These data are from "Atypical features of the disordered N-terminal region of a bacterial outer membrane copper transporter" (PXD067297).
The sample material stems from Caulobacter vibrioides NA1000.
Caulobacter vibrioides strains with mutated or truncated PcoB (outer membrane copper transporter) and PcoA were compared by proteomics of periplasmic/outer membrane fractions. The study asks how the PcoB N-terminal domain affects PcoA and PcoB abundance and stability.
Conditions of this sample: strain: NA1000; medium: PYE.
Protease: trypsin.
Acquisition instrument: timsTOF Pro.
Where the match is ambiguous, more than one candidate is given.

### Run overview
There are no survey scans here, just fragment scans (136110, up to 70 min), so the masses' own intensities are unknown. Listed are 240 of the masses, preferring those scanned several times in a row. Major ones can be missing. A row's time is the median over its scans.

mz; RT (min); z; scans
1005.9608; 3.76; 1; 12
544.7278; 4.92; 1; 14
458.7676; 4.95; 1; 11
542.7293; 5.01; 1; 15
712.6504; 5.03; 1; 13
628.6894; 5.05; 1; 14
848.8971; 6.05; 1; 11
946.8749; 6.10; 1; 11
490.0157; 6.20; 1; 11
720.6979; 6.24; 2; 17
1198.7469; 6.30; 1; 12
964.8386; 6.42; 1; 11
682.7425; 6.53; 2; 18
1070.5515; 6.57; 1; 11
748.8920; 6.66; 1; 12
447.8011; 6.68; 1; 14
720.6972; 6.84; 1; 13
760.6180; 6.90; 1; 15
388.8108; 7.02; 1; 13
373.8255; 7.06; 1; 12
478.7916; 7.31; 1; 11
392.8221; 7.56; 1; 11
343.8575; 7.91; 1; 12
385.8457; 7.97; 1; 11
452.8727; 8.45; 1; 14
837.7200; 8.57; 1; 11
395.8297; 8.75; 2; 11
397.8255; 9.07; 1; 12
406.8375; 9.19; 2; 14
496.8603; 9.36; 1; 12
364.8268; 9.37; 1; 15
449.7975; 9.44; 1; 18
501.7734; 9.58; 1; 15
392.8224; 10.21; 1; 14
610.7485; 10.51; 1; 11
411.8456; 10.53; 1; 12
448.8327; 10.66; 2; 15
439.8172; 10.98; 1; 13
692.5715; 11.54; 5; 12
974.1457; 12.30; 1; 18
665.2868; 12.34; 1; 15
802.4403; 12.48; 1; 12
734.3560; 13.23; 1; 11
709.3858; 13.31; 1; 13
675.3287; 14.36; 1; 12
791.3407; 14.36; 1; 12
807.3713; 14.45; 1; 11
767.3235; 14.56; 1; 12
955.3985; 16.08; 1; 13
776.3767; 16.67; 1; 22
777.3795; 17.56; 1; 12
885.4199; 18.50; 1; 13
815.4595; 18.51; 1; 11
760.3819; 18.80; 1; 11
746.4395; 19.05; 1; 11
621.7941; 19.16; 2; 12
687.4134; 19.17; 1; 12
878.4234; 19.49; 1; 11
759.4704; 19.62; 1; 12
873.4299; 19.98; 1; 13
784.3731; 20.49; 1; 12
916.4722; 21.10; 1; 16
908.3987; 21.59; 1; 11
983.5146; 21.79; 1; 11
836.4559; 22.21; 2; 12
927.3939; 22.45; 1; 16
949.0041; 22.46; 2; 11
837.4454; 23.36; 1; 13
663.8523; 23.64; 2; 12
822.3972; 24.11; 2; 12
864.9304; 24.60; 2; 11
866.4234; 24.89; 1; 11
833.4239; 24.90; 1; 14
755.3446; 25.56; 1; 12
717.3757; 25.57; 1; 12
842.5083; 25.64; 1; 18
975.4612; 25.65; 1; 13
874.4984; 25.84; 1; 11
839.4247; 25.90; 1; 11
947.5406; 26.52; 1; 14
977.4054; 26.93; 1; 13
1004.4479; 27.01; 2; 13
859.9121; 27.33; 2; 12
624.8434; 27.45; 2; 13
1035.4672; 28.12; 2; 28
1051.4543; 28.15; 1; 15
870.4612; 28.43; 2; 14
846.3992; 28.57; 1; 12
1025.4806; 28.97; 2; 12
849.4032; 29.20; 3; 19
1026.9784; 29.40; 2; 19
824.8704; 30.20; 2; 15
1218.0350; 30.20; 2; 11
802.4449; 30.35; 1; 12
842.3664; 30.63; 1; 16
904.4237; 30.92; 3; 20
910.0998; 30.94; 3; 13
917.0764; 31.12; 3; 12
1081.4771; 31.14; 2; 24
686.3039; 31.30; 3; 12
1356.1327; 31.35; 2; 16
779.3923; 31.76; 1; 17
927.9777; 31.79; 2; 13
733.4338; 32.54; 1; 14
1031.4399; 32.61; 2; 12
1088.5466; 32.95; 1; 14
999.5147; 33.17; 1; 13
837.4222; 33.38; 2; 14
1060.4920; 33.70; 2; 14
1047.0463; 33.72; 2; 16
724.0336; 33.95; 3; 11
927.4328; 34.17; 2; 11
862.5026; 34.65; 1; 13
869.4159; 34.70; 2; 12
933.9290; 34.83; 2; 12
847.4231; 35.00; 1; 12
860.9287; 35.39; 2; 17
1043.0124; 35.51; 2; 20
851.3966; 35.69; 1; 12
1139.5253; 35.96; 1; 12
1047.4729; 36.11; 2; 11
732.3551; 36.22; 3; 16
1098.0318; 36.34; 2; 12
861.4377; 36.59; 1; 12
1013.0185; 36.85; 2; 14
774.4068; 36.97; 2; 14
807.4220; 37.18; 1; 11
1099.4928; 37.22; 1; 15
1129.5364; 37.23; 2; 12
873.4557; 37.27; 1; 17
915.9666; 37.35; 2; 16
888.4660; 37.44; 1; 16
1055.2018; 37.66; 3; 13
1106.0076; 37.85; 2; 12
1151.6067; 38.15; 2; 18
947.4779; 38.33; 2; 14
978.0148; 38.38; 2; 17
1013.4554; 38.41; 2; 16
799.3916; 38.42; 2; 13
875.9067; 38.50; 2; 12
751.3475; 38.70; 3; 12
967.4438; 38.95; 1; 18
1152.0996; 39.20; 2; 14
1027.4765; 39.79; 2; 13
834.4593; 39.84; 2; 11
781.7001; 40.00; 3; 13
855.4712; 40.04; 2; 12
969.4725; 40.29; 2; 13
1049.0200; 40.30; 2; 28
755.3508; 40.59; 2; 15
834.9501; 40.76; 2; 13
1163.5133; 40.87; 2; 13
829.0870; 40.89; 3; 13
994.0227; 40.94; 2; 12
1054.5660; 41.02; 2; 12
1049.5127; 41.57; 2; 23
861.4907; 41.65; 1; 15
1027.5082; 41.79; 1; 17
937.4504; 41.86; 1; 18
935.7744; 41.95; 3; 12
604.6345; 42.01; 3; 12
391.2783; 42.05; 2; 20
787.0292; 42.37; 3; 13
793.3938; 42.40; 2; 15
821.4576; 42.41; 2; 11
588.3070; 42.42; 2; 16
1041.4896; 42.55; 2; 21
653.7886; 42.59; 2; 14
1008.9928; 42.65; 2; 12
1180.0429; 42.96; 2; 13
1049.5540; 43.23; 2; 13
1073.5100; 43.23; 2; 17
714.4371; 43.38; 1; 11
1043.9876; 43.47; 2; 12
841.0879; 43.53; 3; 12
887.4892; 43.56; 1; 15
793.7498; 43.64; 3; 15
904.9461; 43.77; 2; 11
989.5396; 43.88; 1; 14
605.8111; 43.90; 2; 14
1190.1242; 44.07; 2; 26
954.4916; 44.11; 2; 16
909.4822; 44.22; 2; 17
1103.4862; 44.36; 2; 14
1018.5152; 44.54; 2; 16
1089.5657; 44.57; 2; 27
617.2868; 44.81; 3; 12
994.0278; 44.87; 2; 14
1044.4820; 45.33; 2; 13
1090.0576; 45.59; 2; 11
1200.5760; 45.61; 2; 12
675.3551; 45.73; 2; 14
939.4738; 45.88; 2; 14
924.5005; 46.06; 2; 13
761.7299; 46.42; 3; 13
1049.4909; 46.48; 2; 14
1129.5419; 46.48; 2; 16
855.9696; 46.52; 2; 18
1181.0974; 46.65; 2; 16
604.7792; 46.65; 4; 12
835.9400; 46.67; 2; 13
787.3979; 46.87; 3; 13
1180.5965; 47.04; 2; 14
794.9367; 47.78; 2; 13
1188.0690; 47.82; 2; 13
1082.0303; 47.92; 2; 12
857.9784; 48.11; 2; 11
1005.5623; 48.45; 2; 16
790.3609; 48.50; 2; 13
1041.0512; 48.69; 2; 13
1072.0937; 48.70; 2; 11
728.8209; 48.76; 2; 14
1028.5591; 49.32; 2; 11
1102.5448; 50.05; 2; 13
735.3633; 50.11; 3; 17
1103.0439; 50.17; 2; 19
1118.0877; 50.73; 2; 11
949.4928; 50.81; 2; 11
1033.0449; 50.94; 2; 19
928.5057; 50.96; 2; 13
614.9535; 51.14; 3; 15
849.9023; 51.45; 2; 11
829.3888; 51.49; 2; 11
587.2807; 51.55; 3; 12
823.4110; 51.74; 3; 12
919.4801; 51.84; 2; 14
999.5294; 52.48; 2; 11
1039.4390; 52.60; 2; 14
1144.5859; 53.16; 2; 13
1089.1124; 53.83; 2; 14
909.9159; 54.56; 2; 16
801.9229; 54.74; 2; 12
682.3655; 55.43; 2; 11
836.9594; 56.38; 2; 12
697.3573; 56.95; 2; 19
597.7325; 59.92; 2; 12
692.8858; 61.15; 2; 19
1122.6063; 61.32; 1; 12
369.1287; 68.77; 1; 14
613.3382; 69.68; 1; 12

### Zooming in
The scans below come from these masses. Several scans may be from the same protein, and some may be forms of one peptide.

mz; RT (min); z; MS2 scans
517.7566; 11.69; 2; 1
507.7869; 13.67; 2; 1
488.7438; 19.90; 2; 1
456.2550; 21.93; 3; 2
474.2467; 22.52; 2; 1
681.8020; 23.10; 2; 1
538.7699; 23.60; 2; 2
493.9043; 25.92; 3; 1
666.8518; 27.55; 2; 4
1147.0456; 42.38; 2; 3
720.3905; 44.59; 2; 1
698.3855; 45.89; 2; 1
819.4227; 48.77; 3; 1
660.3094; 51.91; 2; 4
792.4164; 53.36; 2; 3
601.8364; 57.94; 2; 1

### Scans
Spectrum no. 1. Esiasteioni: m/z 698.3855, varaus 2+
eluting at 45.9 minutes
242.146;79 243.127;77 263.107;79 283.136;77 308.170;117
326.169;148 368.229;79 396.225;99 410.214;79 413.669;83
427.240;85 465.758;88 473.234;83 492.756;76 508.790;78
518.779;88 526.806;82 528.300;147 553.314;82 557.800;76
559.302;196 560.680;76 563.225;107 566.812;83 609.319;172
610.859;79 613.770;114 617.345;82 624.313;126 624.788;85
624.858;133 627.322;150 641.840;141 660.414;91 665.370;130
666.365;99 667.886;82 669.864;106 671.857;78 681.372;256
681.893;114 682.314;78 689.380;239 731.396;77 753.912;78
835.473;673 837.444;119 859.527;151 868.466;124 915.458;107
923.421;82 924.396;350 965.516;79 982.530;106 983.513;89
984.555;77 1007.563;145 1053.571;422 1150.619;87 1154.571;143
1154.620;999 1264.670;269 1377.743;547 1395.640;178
Peak annotations:
y5 528.300
y6 665.370
y8 835.473
y9 982.530
y10 1053.571
y11 1154.620
y12^2 641.840
b2 242.146
b7 731.396
b8 868.466
b9 965.516
b12^2 624.858
y12-H2O 1264.670
b3-NH3 326.169
b4-H2O 396.225
b11-NH3^2 566.812
precursor-H2O^2 689.380
int(GLH) 308.170
Match: LQTAFGLHPLAVE
Estimated confidence: confident
Other possibilities: none found
Protein: Magnesium and cobalt transport protein CorA (CCNA_03285, A0A0H3CBZ0)

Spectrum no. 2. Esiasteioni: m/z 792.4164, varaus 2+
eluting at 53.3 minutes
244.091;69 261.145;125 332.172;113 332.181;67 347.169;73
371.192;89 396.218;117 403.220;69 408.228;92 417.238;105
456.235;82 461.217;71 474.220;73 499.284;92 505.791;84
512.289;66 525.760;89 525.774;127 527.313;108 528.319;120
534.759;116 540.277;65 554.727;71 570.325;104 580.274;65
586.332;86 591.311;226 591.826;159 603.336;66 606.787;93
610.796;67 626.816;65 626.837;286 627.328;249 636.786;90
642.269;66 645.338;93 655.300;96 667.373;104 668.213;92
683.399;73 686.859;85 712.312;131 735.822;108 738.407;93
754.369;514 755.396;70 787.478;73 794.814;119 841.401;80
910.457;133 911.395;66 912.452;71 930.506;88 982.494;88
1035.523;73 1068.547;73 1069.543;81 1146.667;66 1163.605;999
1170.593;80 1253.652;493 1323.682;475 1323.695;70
Peak annotations:
y2 261.145
y3 332.181
y4 403.220
y6 603.336
b3 244.091
b8 655.300
b9 754.369
b11 910.457
b13 1068.547
b16 1323.695
b14-H2O 1163.605
b13+i 1069.543
Match: AGDPGGSLVGVASLAAIE
Estimated confidence: confident
Other possibilities: none found
Protein: D-xylose 1-dehydrogenase (CCNA_03491, A0A0H3CF30)

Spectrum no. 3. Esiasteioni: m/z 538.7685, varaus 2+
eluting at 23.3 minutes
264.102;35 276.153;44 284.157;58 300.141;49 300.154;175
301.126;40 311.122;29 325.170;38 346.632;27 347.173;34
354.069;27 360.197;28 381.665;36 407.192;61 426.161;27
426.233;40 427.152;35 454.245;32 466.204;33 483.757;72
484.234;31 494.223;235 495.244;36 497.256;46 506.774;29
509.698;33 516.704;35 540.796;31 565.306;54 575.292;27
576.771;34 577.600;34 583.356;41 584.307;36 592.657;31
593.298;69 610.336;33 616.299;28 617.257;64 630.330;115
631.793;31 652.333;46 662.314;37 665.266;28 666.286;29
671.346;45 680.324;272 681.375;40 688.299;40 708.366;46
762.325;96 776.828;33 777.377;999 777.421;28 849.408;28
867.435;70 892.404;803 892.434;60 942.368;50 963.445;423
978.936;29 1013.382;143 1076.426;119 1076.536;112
Peak annotations:
y2 276.153
y3 407.192
y4 494.223
y5 593.298
y6 680.324
y7 777.377
y8 892.404
y9 963.445
b3 300.154
b5 484.234
y5-H2O 575.292
y6-H2O 662.314
b7-H2O 652.333
int(PSV) 284.157
int(SMK) 347.173
Match: LADPSVSMKE
Estimated confidence: confident
Other possibilities: none found
Protein: Phenylpropionate dioxygenase ferredoxin reductase subunit (CCNA_03640, A0A0H3CFH7)

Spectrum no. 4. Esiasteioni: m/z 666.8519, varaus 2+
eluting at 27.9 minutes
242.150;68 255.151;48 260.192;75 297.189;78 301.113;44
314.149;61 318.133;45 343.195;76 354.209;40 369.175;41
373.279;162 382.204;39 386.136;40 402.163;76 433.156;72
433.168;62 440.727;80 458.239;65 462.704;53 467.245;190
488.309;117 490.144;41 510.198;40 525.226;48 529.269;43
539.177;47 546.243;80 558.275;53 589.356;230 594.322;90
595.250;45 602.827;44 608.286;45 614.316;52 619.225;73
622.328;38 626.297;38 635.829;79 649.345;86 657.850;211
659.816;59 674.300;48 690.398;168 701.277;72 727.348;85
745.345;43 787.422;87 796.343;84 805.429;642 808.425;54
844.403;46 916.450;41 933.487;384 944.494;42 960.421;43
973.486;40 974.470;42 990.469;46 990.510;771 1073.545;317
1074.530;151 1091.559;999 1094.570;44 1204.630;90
Peak annotations:
y2 260.192
y3 373.279
y4 488.309
y5 589.356
y6 690.398
y7 805.429
y8 933.487
y8^2 467.245
y9 990.510
y10 1091.559
y11 1204.630
y11^2 602.827
b3 242.150
b4 343.195
b10 960.421
y7-H2O 787.422
y8-NH3 916.450
y8-H2O^2 458.239
y9-NH3 973.486
y10-H2O 1073.545
y10-NH3 1074.530
y11-NH3^2 594.322
y12-H2O^2 622.328
b5-H2O 382.204
precursor-H2O^2 657.850
int(GQD) 301.113
int(TGQD) 402.163
int(DTTD) 433.156
Match: AGLTGQDTTDIIK
Estimated confidence: confident
Other possibilities: none found
Protein: Ribosome-binding factor A (rbfA, B8GWZ3)

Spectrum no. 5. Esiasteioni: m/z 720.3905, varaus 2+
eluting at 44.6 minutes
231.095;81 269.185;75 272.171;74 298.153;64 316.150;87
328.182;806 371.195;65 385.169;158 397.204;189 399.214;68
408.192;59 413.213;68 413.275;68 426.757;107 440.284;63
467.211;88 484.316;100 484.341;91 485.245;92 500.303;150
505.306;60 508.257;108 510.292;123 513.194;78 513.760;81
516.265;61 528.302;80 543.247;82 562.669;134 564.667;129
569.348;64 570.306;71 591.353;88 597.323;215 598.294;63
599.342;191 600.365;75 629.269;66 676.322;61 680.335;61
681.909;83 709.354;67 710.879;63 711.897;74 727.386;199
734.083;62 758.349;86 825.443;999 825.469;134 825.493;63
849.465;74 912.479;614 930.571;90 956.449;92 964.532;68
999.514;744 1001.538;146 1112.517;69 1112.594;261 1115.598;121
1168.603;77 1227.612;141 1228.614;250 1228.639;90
Peak annotations:
y2 272.171
y4 484.316
y5 599.342
y7 825.443
y8 912.479
y9 999.514
y10 1112.594
y11 1227.612
b3 328.182
b5 528.302
b9 956.449
b11 1168.603
b5-H2O 510.292
b6-H2O 597.323
a5 500.303
int(DLS) 316.150
Match: VLDLSSPEDLVPR
Estimated confidence: confident
Other possibilities: none found
Protein: Magnesium and cobalt transport protein CorA (CCNA_03285, A0A0H3CBZ0)

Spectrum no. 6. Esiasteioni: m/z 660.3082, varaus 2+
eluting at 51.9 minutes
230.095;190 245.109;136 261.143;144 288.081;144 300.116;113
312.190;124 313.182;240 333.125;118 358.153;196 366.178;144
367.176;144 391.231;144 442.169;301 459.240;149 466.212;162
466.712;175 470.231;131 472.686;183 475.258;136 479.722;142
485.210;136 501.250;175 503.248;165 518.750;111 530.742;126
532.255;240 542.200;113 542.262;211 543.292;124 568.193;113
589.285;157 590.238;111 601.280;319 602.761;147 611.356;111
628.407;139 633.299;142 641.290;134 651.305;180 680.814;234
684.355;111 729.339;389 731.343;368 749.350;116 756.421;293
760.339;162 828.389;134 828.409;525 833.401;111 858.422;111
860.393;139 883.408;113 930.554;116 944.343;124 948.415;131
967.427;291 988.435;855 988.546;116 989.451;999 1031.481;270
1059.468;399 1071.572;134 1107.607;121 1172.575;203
Peak annotations:
y2 261.143
b6 601.280
b7 729.339
b10 988.435
b11 1059.468
a11 1031.481
precursor-H2O^2 651.305
Match: MLGPMAQMAGALE
Estimated confidence: confident
Other possibilities: none found
Protein: Magnesium and cobalt transport protein CorA (CCNA_03285, A0A0H3CBZ0)

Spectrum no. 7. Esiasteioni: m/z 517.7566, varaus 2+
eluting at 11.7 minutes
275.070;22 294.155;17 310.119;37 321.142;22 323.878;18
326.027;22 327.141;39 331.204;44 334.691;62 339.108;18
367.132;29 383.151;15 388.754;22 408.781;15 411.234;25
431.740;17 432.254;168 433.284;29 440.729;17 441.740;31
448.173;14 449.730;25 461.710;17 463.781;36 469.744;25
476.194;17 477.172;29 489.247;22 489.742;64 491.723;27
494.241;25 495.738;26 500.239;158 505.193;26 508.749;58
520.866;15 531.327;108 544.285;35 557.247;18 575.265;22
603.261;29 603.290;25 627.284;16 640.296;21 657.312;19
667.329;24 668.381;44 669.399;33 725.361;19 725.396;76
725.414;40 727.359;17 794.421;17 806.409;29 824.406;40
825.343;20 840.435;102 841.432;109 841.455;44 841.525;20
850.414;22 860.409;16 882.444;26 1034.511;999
Peak annotations:
y3 331.204
y4 432.254
y5 531.327
y6 668.381
y6^2 334.691
y7 725.414
y8 840.435
y9^2 489.247
b3 310.119
b4 367.132
b6 603.261
b9 860.409
a6 575.265
precursor-H2O^2 508.749
precursor 1034.511
int(GHV) 294.155
y8+i 841.432
Match: GHDGHVTGVR
Estimated confidence: confident
Other possibilities: none found
Protein: Phenylpropionate dioxygenase ferredoxin reductase subunit (CCNA_03640, A0A0H3CFH7)

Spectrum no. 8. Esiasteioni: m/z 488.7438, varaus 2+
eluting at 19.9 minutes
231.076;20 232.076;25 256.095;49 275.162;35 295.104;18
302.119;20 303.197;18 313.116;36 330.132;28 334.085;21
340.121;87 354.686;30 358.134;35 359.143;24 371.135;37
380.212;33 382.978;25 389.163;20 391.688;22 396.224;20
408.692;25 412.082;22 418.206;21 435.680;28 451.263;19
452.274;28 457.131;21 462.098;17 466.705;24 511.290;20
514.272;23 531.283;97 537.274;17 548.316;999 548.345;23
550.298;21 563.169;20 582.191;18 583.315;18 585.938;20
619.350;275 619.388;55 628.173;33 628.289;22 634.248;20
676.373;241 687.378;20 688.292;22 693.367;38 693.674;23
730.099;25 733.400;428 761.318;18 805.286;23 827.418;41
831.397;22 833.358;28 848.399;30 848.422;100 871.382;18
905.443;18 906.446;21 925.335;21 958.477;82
Peak annotations:
y3 451.263
y4 548.316
y5 619.350
y6 676.373
y7 733.400
y8 848.422
y9 905.443
b5 358.134
y8-NH3 831.397
b5-H2O 340.121
y9+i 906.446
Match: AGDGGAPLYR
Estimated confidence: confident
Other possibilities: none found
Protein: 2-dehydro-3-deoxygluconokinase (CCNA_01110, A0A0H3C5K3)

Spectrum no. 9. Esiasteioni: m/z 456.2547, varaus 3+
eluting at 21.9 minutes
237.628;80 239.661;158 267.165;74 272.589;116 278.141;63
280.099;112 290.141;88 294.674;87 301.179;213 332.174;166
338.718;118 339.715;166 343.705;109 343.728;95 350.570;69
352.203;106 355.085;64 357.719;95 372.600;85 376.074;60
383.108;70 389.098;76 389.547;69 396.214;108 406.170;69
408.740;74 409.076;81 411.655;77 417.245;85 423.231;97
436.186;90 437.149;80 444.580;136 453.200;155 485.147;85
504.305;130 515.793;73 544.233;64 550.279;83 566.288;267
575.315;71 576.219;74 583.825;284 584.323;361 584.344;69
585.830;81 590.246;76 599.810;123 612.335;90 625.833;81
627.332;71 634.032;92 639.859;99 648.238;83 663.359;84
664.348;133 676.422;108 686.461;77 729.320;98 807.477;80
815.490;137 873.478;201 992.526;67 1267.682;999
Peak annotations:
y2 290.141
y3 453.200
y4 566.288
y5^2 332.174
y7 873.478
y9^2 583.825
y9^3 389.547
y10 1267.682
y10^3 423.231
y3-NH3 436.186
y9-NH3^2 575.315
y10-NH3^2 625.833
b6-H2O^2 343.705
int(PLPLY) 584.344
y9^2+i 584.323
Match: VTHRPLPLYDR
Estimated confidence: confident
Other possibilities: none found
Protein: Phenylpropionate dioxygenase ferredoxin reductase subunit (CCNA_03640, A0A0H3CFH7)

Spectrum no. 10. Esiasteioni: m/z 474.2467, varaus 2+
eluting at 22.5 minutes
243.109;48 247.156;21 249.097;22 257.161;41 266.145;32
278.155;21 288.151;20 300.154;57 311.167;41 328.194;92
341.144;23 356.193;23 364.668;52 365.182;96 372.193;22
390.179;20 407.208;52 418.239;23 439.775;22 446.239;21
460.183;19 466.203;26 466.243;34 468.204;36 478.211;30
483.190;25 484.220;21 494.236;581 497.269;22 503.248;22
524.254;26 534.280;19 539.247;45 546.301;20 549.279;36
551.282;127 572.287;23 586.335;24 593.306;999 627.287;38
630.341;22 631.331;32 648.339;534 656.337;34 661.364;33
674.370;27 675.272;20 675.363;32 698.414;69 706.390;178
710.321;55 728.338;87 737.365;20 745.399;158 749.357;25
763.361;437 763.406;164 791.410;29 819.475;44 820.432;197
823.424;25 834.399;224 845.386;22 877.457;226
Compared with scan 3, the neutral mass is about 129.04 Da lighter. Shared peaks include scan 3's b3. Moved by the same mass: that scan's y3 to 278.155 (y2 here), y4 to 365.182 (y3 here), y6 to 551.282 (y5 here), y7 to 648.339 (y6 here), y8 to 763.361 (y7 here).
Peak annotations:
y2 278.155
y3 365.182
y5 551.282
y6 648.339
y7 763.361
y8 834.399
b3 300.154
y4-H2O 446.239
Match: LADPSVSMK
Estimated confidence: confident
Other possibilities: none found
Protein: Phenylpropionate dioxygenase ferredoxin reductase subunit (CCNA_03640, A0A0H3CFH7)

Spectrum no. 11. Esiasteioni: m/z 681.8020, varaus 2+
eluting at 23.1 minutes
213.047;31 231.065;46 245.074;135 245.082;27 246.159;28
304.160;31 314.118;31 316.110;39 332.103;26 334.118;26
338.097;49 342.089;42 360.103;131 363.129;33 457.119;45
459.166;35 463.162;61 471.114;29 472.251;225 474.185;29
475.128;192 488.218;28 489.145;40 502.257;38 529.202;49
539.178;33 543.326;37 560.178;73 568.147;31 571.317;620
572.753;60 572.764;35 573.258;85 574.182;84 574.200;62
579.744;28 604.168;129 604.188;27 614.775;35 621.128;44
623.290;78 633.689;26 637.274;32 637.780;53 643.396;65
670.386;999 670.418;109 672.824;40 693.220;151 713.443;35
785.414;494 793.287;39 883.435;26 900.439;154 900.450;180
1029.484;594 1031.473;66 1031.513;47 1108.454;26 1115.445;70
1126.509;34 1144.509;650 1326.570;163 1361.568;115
Peak annotations:
y4 463.162
y6 693.220
b4 472.251
b5 571.317
b6 670.386
b7 785.414
b8 900.439
b9 1029.484
b10 1144.509
b10^2 572.764
b11^2 637.274
y3-H2O 316.110
y5-H2O 560.178
b10-H2O 1126.509
a5 543.326
int(DDE-H2O) 342.089
int(DDE) 360.103
int(DDED) 475.128
int(DEDE) 489.145
Match: RLSDVVDDEDEA
Estimated confidence: confident
Other possibilities: none found
Protein: Ribosome-binding factor A (rbfA, B8GWZ3)

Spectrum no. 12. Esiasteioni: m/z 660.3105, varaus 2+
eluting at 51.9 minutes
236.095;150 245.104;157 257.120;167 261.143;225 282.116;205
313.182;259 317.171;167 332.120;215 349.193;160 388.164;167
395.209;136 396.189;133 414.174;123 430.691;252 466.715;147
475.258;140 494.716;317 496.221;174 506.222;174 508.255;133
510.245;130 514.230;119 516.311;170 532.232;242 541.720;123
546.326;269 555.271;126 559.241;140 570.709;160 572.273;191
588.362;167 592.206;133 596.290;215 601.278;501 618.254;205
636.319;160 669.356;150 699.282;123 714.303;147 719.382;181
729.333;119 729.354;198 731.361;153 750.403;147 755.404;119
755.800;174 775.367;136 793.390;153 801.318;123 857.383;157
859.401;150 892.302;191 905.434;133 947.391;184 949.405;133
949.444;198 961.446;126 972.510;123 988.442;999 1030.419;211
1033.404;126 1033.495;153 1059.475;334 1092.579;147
Same precursor as scan 6 and at about the same time. The peaks in common include that scan's b6, b7, b10, b11 and y2.
Peak annotations:
y2 261.143
b6 601.278
b7 729.333
b10 988.442
b11 1059.475
Match: MLGPMAQMAGALE
Estimated confidence: possible
Other possibilities: none found
Protein: Magnesium and cobalt transport protein CorA (CCNA_03285, A0A0H3CBZ0), if the peptide is right

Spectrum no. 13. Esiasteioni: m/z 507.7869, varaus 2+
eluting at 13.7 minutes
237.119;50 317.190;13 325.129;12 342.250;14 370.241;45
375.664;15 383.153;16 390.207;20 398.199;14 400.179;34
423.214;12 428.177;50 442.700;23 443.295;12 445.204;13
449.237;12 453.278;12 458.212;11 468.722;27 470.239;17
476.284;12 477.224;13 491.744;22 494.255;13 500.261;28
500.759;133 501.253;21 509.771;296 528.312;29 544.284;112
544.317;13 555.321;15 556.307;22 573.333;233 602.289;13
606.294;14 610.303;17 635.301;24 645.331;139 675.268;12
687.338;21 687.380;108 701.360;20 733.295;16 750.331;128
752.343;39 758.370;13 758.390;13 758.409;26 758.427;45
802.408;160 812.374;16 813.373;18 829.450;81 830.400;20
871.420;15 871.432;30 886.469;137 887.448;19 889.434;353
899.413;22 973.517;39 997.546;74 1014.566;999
Peak annotations:
y3 390.207
y5 544.284
y6 645.331
y7 758.409
y8 829.450
y9 886.469
b4 370.241
b6 528.312
y4-NH3 470.239
b5-H2O 453.278
a4 342.250
precursor 1014.566
Match: KGALTGPSQR
Estimated confidence: confident
Other possibilities: none found
Protein: Ribosome-binding factor A (rbfA, B8GWZ3)

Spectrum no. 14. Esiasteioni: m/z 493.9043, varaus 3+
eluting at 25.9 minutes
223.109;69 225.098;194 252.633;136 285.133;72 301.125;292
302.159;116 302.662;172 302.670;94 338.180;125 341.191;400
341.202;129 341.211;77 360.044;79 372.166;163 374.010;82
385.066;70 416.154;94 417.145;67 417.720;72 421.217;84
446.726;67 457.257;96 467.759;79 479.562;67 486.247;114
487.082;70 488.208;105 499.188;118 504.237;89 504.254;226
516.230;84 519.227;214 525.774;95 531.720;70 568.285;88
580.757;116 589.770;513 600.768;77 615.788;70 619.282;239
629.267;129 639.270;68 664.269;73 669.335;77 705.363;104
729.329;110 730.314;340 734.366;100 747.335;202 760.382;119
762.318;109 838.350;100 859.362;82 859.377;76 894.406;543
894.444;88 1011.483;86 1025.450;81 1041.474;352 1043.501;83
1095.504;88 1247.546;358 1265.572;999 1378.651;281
Peak annotations:
y3 341.191
y4 504.254
y4^2 252.633
y5 619.282
y6 747.335
y7 894.406
y8 1041.474
y9^2 589.770
y10 1265.572
y11 1378.651
y4-H2O 486.247
y6-H2O 729.329
y6-NH3 730.314
y9-H2O^2 580.757
y10-H2O 1247.546
b4-H2O 421.217
b5-H2O 568.285
int(SH) 225.098
int(HF) 285.133
int(LSH) 338.180
int(SHF) 372.166
int(DYH) 416.154
Match: TLSHFFQDYHGK
Estimated confidence: confident
Other possibilities: none found
Protein: Phenylpropionate dioxygenase ferredoxin reductase subunit (CCNA_03640, A0A0H3CFH7)

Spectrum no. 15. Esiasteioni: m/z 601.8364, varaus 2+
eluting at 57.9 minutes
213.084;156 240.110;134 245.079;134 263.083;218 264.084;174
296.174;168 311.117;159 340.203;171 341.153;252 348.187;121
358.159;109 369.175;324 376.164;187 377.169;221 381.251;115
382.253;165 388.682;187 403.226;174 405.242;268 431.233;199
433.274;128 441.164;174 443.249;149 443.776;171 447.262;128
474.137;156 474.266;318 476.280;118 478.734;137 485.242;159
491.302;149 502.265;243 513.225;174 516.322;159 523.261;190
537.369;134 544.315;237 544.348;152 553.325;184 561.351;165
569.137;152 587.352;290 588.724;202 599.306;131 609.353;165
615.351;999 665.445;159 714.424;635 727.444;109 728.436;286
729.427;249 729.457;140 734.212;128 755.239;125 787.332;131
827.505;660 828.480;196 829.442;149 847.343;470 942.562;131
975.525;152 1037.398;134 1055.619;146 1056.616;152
Peak annotations:
b4 381.251
b5 544.315
b6 615.351
b7 728.436
b8 827.505
b10 1055.619
y2-H2O 245.079
y3-H2O 358.159
a5 516.322
int(PGLY) 431.233
int(YAIV) 447.262
int(PGLYA) 502.265
b10+i 1056.616
Match: LPGLYAIVLDE
Estimated confidence: confident
Other possibilities: none found
Protein: 2-dehydro-3-deoxygluconokinase (CCNA_01110, A0A0H3C5K3)

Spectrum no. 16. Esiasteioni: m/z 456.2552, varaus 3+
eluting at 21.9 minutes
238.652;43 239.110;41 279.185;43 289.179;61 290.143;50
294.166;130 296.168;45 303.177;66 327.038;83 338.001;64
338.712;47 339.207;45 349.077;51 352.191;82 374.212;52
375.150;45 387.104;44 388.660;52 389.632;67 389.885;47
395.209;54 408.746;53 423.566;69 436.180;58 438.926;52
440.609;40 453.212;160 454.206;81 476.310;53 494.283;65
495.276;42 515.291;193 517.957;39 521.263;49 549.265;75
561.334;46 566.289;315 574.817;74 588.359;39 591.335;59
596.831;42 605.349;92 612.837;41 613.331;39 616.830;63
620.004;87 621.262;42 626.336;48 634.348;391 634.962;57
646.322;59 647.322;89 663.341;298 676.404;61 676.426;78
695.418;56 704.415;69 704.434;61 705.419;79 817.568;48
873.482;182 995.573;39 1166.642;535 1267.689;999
Same precursor as scan 9 and at about the same time. Shared peaks include that scan's y2, y3, y4, y7 and y10.
Peak annotations:
y2 290.143
y3 453.212
y4 566.289
y5 663.341
y7 873.482
y8^2 515.291
y9 1166.642
y10 1267.689
y10^2 634.348
b4 494.283
b5 591.335
b5^2 296.168
b6 704.415
b10^2 596.831
y3-NH3 436.180
y4-NH3 549.265
y5-NH3 646.322
y9-H2O^2 574.817
a6 676.426
int(HR) 294.166
Match: VTHRPLPLYDR
Estimated confidence: confident
Other possibilities: none found
Protein: Phenylpropionate dioxygenase ferredoxin reductase subunit (CCNA_03640, A0A0H3CFH7)

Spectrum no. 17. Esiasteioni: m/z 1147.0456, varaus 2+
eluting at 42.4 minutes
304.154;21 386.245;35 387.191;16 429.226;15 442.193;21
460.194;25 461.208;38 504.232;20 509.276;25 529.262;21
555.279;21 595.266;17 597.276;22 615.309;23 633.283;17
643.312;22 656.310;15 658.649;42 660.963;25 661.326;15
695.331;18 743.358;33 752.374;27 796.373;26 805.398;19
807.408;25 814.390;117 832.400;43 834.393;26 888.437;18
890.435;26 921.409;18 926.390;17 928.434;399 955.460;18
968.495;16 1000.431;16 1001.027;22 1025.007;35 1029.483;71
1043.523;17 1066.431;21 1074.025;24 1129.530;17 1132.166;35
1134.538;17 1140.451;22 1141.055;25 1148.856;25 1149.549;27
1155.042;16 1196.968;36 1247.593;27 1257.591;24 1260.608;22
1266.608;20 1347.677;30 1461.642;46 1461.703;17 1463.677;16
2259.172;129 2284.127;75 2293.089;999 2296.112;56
Peak annotations:
y5 633.283
y8 928.434
y9 1029.483
y11 1257.591
b9 832.400
b5-H2O 442.193
b6-H2O 555.279
b8-H2O 743.358
b9-H2O 814.390
precursor 2293.089
Match: TDAATLSTAGFDLTPPTEAERE
Estimated confidence: probable
Other possibilities: none found
Protein: Peptide methionine sulfoxide reductase MsrB (msrB, B8GY23)

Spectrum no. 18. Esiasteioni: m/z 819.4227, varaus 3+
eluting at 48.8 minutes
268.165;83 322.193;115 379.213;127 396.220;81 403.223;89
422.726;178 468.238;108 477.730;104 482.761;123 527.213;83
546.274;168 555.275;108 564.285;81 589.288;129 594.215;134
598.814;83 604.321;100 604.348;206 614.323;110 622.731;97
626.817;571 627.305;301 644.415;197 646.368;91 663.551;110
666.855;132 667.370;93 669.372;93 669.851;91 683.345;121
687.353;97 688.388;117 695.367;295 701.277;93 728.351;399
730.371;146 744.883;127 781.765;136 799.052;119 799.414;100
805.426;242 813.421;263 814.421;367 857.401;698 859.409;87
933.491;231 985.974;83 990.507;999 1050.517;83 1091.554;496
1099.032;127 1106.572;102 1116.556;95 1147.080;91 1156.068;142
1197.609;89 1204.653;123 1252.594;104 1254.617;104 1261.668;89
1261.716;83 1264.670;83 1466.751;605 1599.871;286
Compared with scan 4, the neutral mass is about 1123.56 Da heavier. The peaks in common include that scan's y7, y8, y9, y10 and y11. Moved by the same mass: that scan's b4 to 1466.751 (b14 here).
Peak annotations:
y7 805.426
y7^2 403.223
y8 933.491
y9 990.507
y10 1091.554
y10^2 546.274
y11 1204.653
y12 1261.668
y13^2 666.855
y14^2 695.367
y16 1599.871
b3 322.193
b6 728.351
b7 857.401
b8^2 477.730
b12 1252.594
b12^2 626.817
b13^2 683.345
b14 1466.751
b21^2 1099.032
b11-H2O^2 589.288
b22-NH3^2 1147.080
precursor-H2O^3 813.421
int(PLG) 268.165
Match: HAIC(+57.02)FVEPLGAGLTGQDTTDIIK
Estimated confidence: confident
Other possibilities: none found
Protein: Ribosome-binding factor A (rbfA, B8GWZ3)

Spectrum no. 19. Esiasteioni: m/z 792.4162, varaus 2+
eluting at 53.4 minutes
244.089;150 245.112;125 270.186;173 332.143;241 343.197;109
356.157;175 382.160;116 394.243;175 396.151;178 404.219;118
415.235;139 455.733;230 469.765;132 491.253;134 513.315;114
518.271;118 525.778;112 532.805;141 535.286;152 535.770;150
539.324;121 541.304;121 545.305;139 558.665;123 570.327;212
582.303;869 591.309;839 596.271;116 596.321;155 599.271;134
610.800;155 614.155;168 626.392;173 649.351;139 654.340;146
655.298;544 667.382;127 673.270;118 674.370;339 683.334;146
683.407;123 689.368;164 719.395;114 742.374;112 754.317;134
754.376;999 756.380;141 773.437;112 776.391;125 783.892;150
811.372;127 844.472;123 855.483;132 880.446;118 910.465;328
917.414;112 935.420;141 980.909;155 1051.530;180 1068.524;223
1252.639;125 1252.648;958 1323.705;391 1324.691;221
The same precursor as scan 2 and at about the same time. The peaks in common include that scan's b3, b8, b9, b11, b13 and b16.
Peak annotations:
y7 674.370
y8 773.437
b3 244.089
b8 655.298
b9 754.376
b11 910.465
b13 1068.524
b15 1252.648
b16 1323.705
precursor-NH3^2 783.892
int(ASLA) 343.197
Match: AGDPGGSLVGVASLAAIE
Estimated confidence: probable
Other possibilities: none found
Protein: D-xylose 1-dehydrogenase (CCNA_03491, A0A0H3CF30)

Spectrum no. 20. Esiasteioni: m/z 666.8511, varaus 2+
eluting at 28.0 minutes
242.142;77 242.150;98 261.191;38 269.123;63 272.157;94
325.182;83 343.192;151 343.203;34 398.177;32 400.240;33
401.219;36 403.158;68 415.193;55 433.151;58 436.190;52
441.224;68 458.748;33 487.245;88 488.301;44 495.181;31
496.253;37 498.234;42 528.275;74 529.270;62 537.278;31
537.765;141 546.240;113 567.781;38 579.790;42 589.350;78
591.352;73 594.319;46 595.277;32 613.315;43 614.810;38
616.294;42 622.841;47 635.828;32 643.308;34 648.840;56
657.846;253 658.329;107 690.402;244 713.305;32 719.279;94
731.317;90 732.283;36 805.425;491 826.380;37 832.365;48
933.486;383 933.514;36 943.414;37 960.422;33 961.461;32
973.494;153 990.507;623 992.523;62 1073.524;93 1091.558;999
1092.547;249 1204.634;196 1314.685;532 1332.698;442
The same precursor as scan 4 and at about the same time. The peaks in common include that scan's y4, y5, y6, y7, y8, y9, y10 and y11.
Peak annotations:
y4 488.301
y5 589.350
y6 690.402
y7 805.425
y8 933.486
y9 990.507
y10 1091.558
y11 1204.634
b3 242.150
b4 343.203
b6 528.275
b7 643.308
b10 960.422
b11 1073.524
y9-NH3 973.494
y9-NH3^2 487.245
y10-H2O^2 537.278
y10-NH3^2 537.765
y11-NH3^2 594.319
b4-H2O 325.182
b10-NH3 943.414
precursor-H2O^2 657.846
precursor-NH3^2 658.329
precursor 1332.698
int(GLT) 272.157
Match: AGLTGQDTTDIIK
Estimated confidence: confident
Other possibilities: none found
Protein: Ribosome-binding factor A (rbfA, B8GWZ3)

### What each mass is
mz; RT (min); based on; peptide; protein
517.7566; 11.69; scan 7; GHDGHVTGVR; Phenylpropionate dioxygenase ferredoxin reductase subunit (A0A0H3CFH7)
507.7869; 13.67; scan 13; KGALTGPSQR; rbfA
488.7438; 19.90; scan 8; AGDGGAPLYR; 2-dehydro-3-deoxygluconokinase (A0A0H3C5K3)
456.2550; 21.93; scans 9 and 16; VTHRPLPLYDR; Phenylpropionate dioxygenase ferredoxin reductase subunit (A0A0H3CFH7)
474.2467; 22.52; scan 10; LADPSVSMK; Phenylpropionate dioxygenase ferredoxin reductase subunit (A0A0H3CFH7)
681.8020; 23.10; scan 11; RLSDVVDDEDEA; rbfA
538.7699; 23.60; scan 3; LADPSVSMKE; Phenylpropionate dioxygenase ferredoxin reductase subunit (A0A0H3CFH7)
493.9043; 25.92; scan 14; TLSHFFQDYHGK; Phenylpropionate dioxygenase ferredoxin reductase subunit (A0A0H3CFH7)
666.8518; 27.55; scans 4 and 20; AGLTGQDTTDIIK; rbfA
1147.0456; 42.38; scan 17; TDAATLSTAGFDLTPPTEAERE; msrB
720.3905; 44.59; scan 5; VLDLSSPEDLVPR; Magnesium and cobalt transport protein CorA (A0A0H3CBZ0)
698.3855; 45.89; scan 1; LQTAFGLHPLAVE; Magnesium and cobalt transport protein CorA (A0A0H3CBZ0)
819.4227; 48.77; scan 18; HAIC(+57.02)FVEPLGAGLTGQDTTDIIK; rbfA
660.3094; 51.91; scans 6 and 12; MLGPMAQMAGALE; Magnesium and cobalt transport protein CorA (A0A0H3CBZ0)
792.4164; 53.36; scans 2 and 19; AGDPGGSLVGVASLAAIE; D-xylose 1-dehydrogenase (A0A0H3CF30)
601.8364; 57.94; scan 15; LPGLYAIVLDE; 2-dehydro-3-deoxygluconokinase (A0A0H3C5K3)

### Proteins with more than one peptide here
- Scans 1, 5 and 6: 3 peptides of Magnesium and cobalt transport protein CorA (CCNA_03285, A0A0H3CBZ0). These scans cover residues 17-29, 49-61 and 195-207 of its 322 residues. Scan 12 may belong here too.
- Scans 3, 7, 9, 10, 14 and 16: 5 peptides of Phenylpropionate dioxygenase ferredoxin reductase subunit (CCNA_03640, A0A0H3CFH7). These scans cover residues 193-204, 220-229, 284-294 and 400-409 of its 412 residues.
- Scans 4, 11, 13, 18 and 20: 4 peptides of Ribosome-binding factor A (rbfA, B8GWZ3). These scans cover residues 9-18, 62-84 and 138-149 of its 149 residues.
- Scans 8 and 15: 2 peptides of 2-dehydro-3-deoxygluconokinase (CCNA_01110, A0A0H3C5K3). These scans cover residues 18-27 and 85-95 of its 308 residues.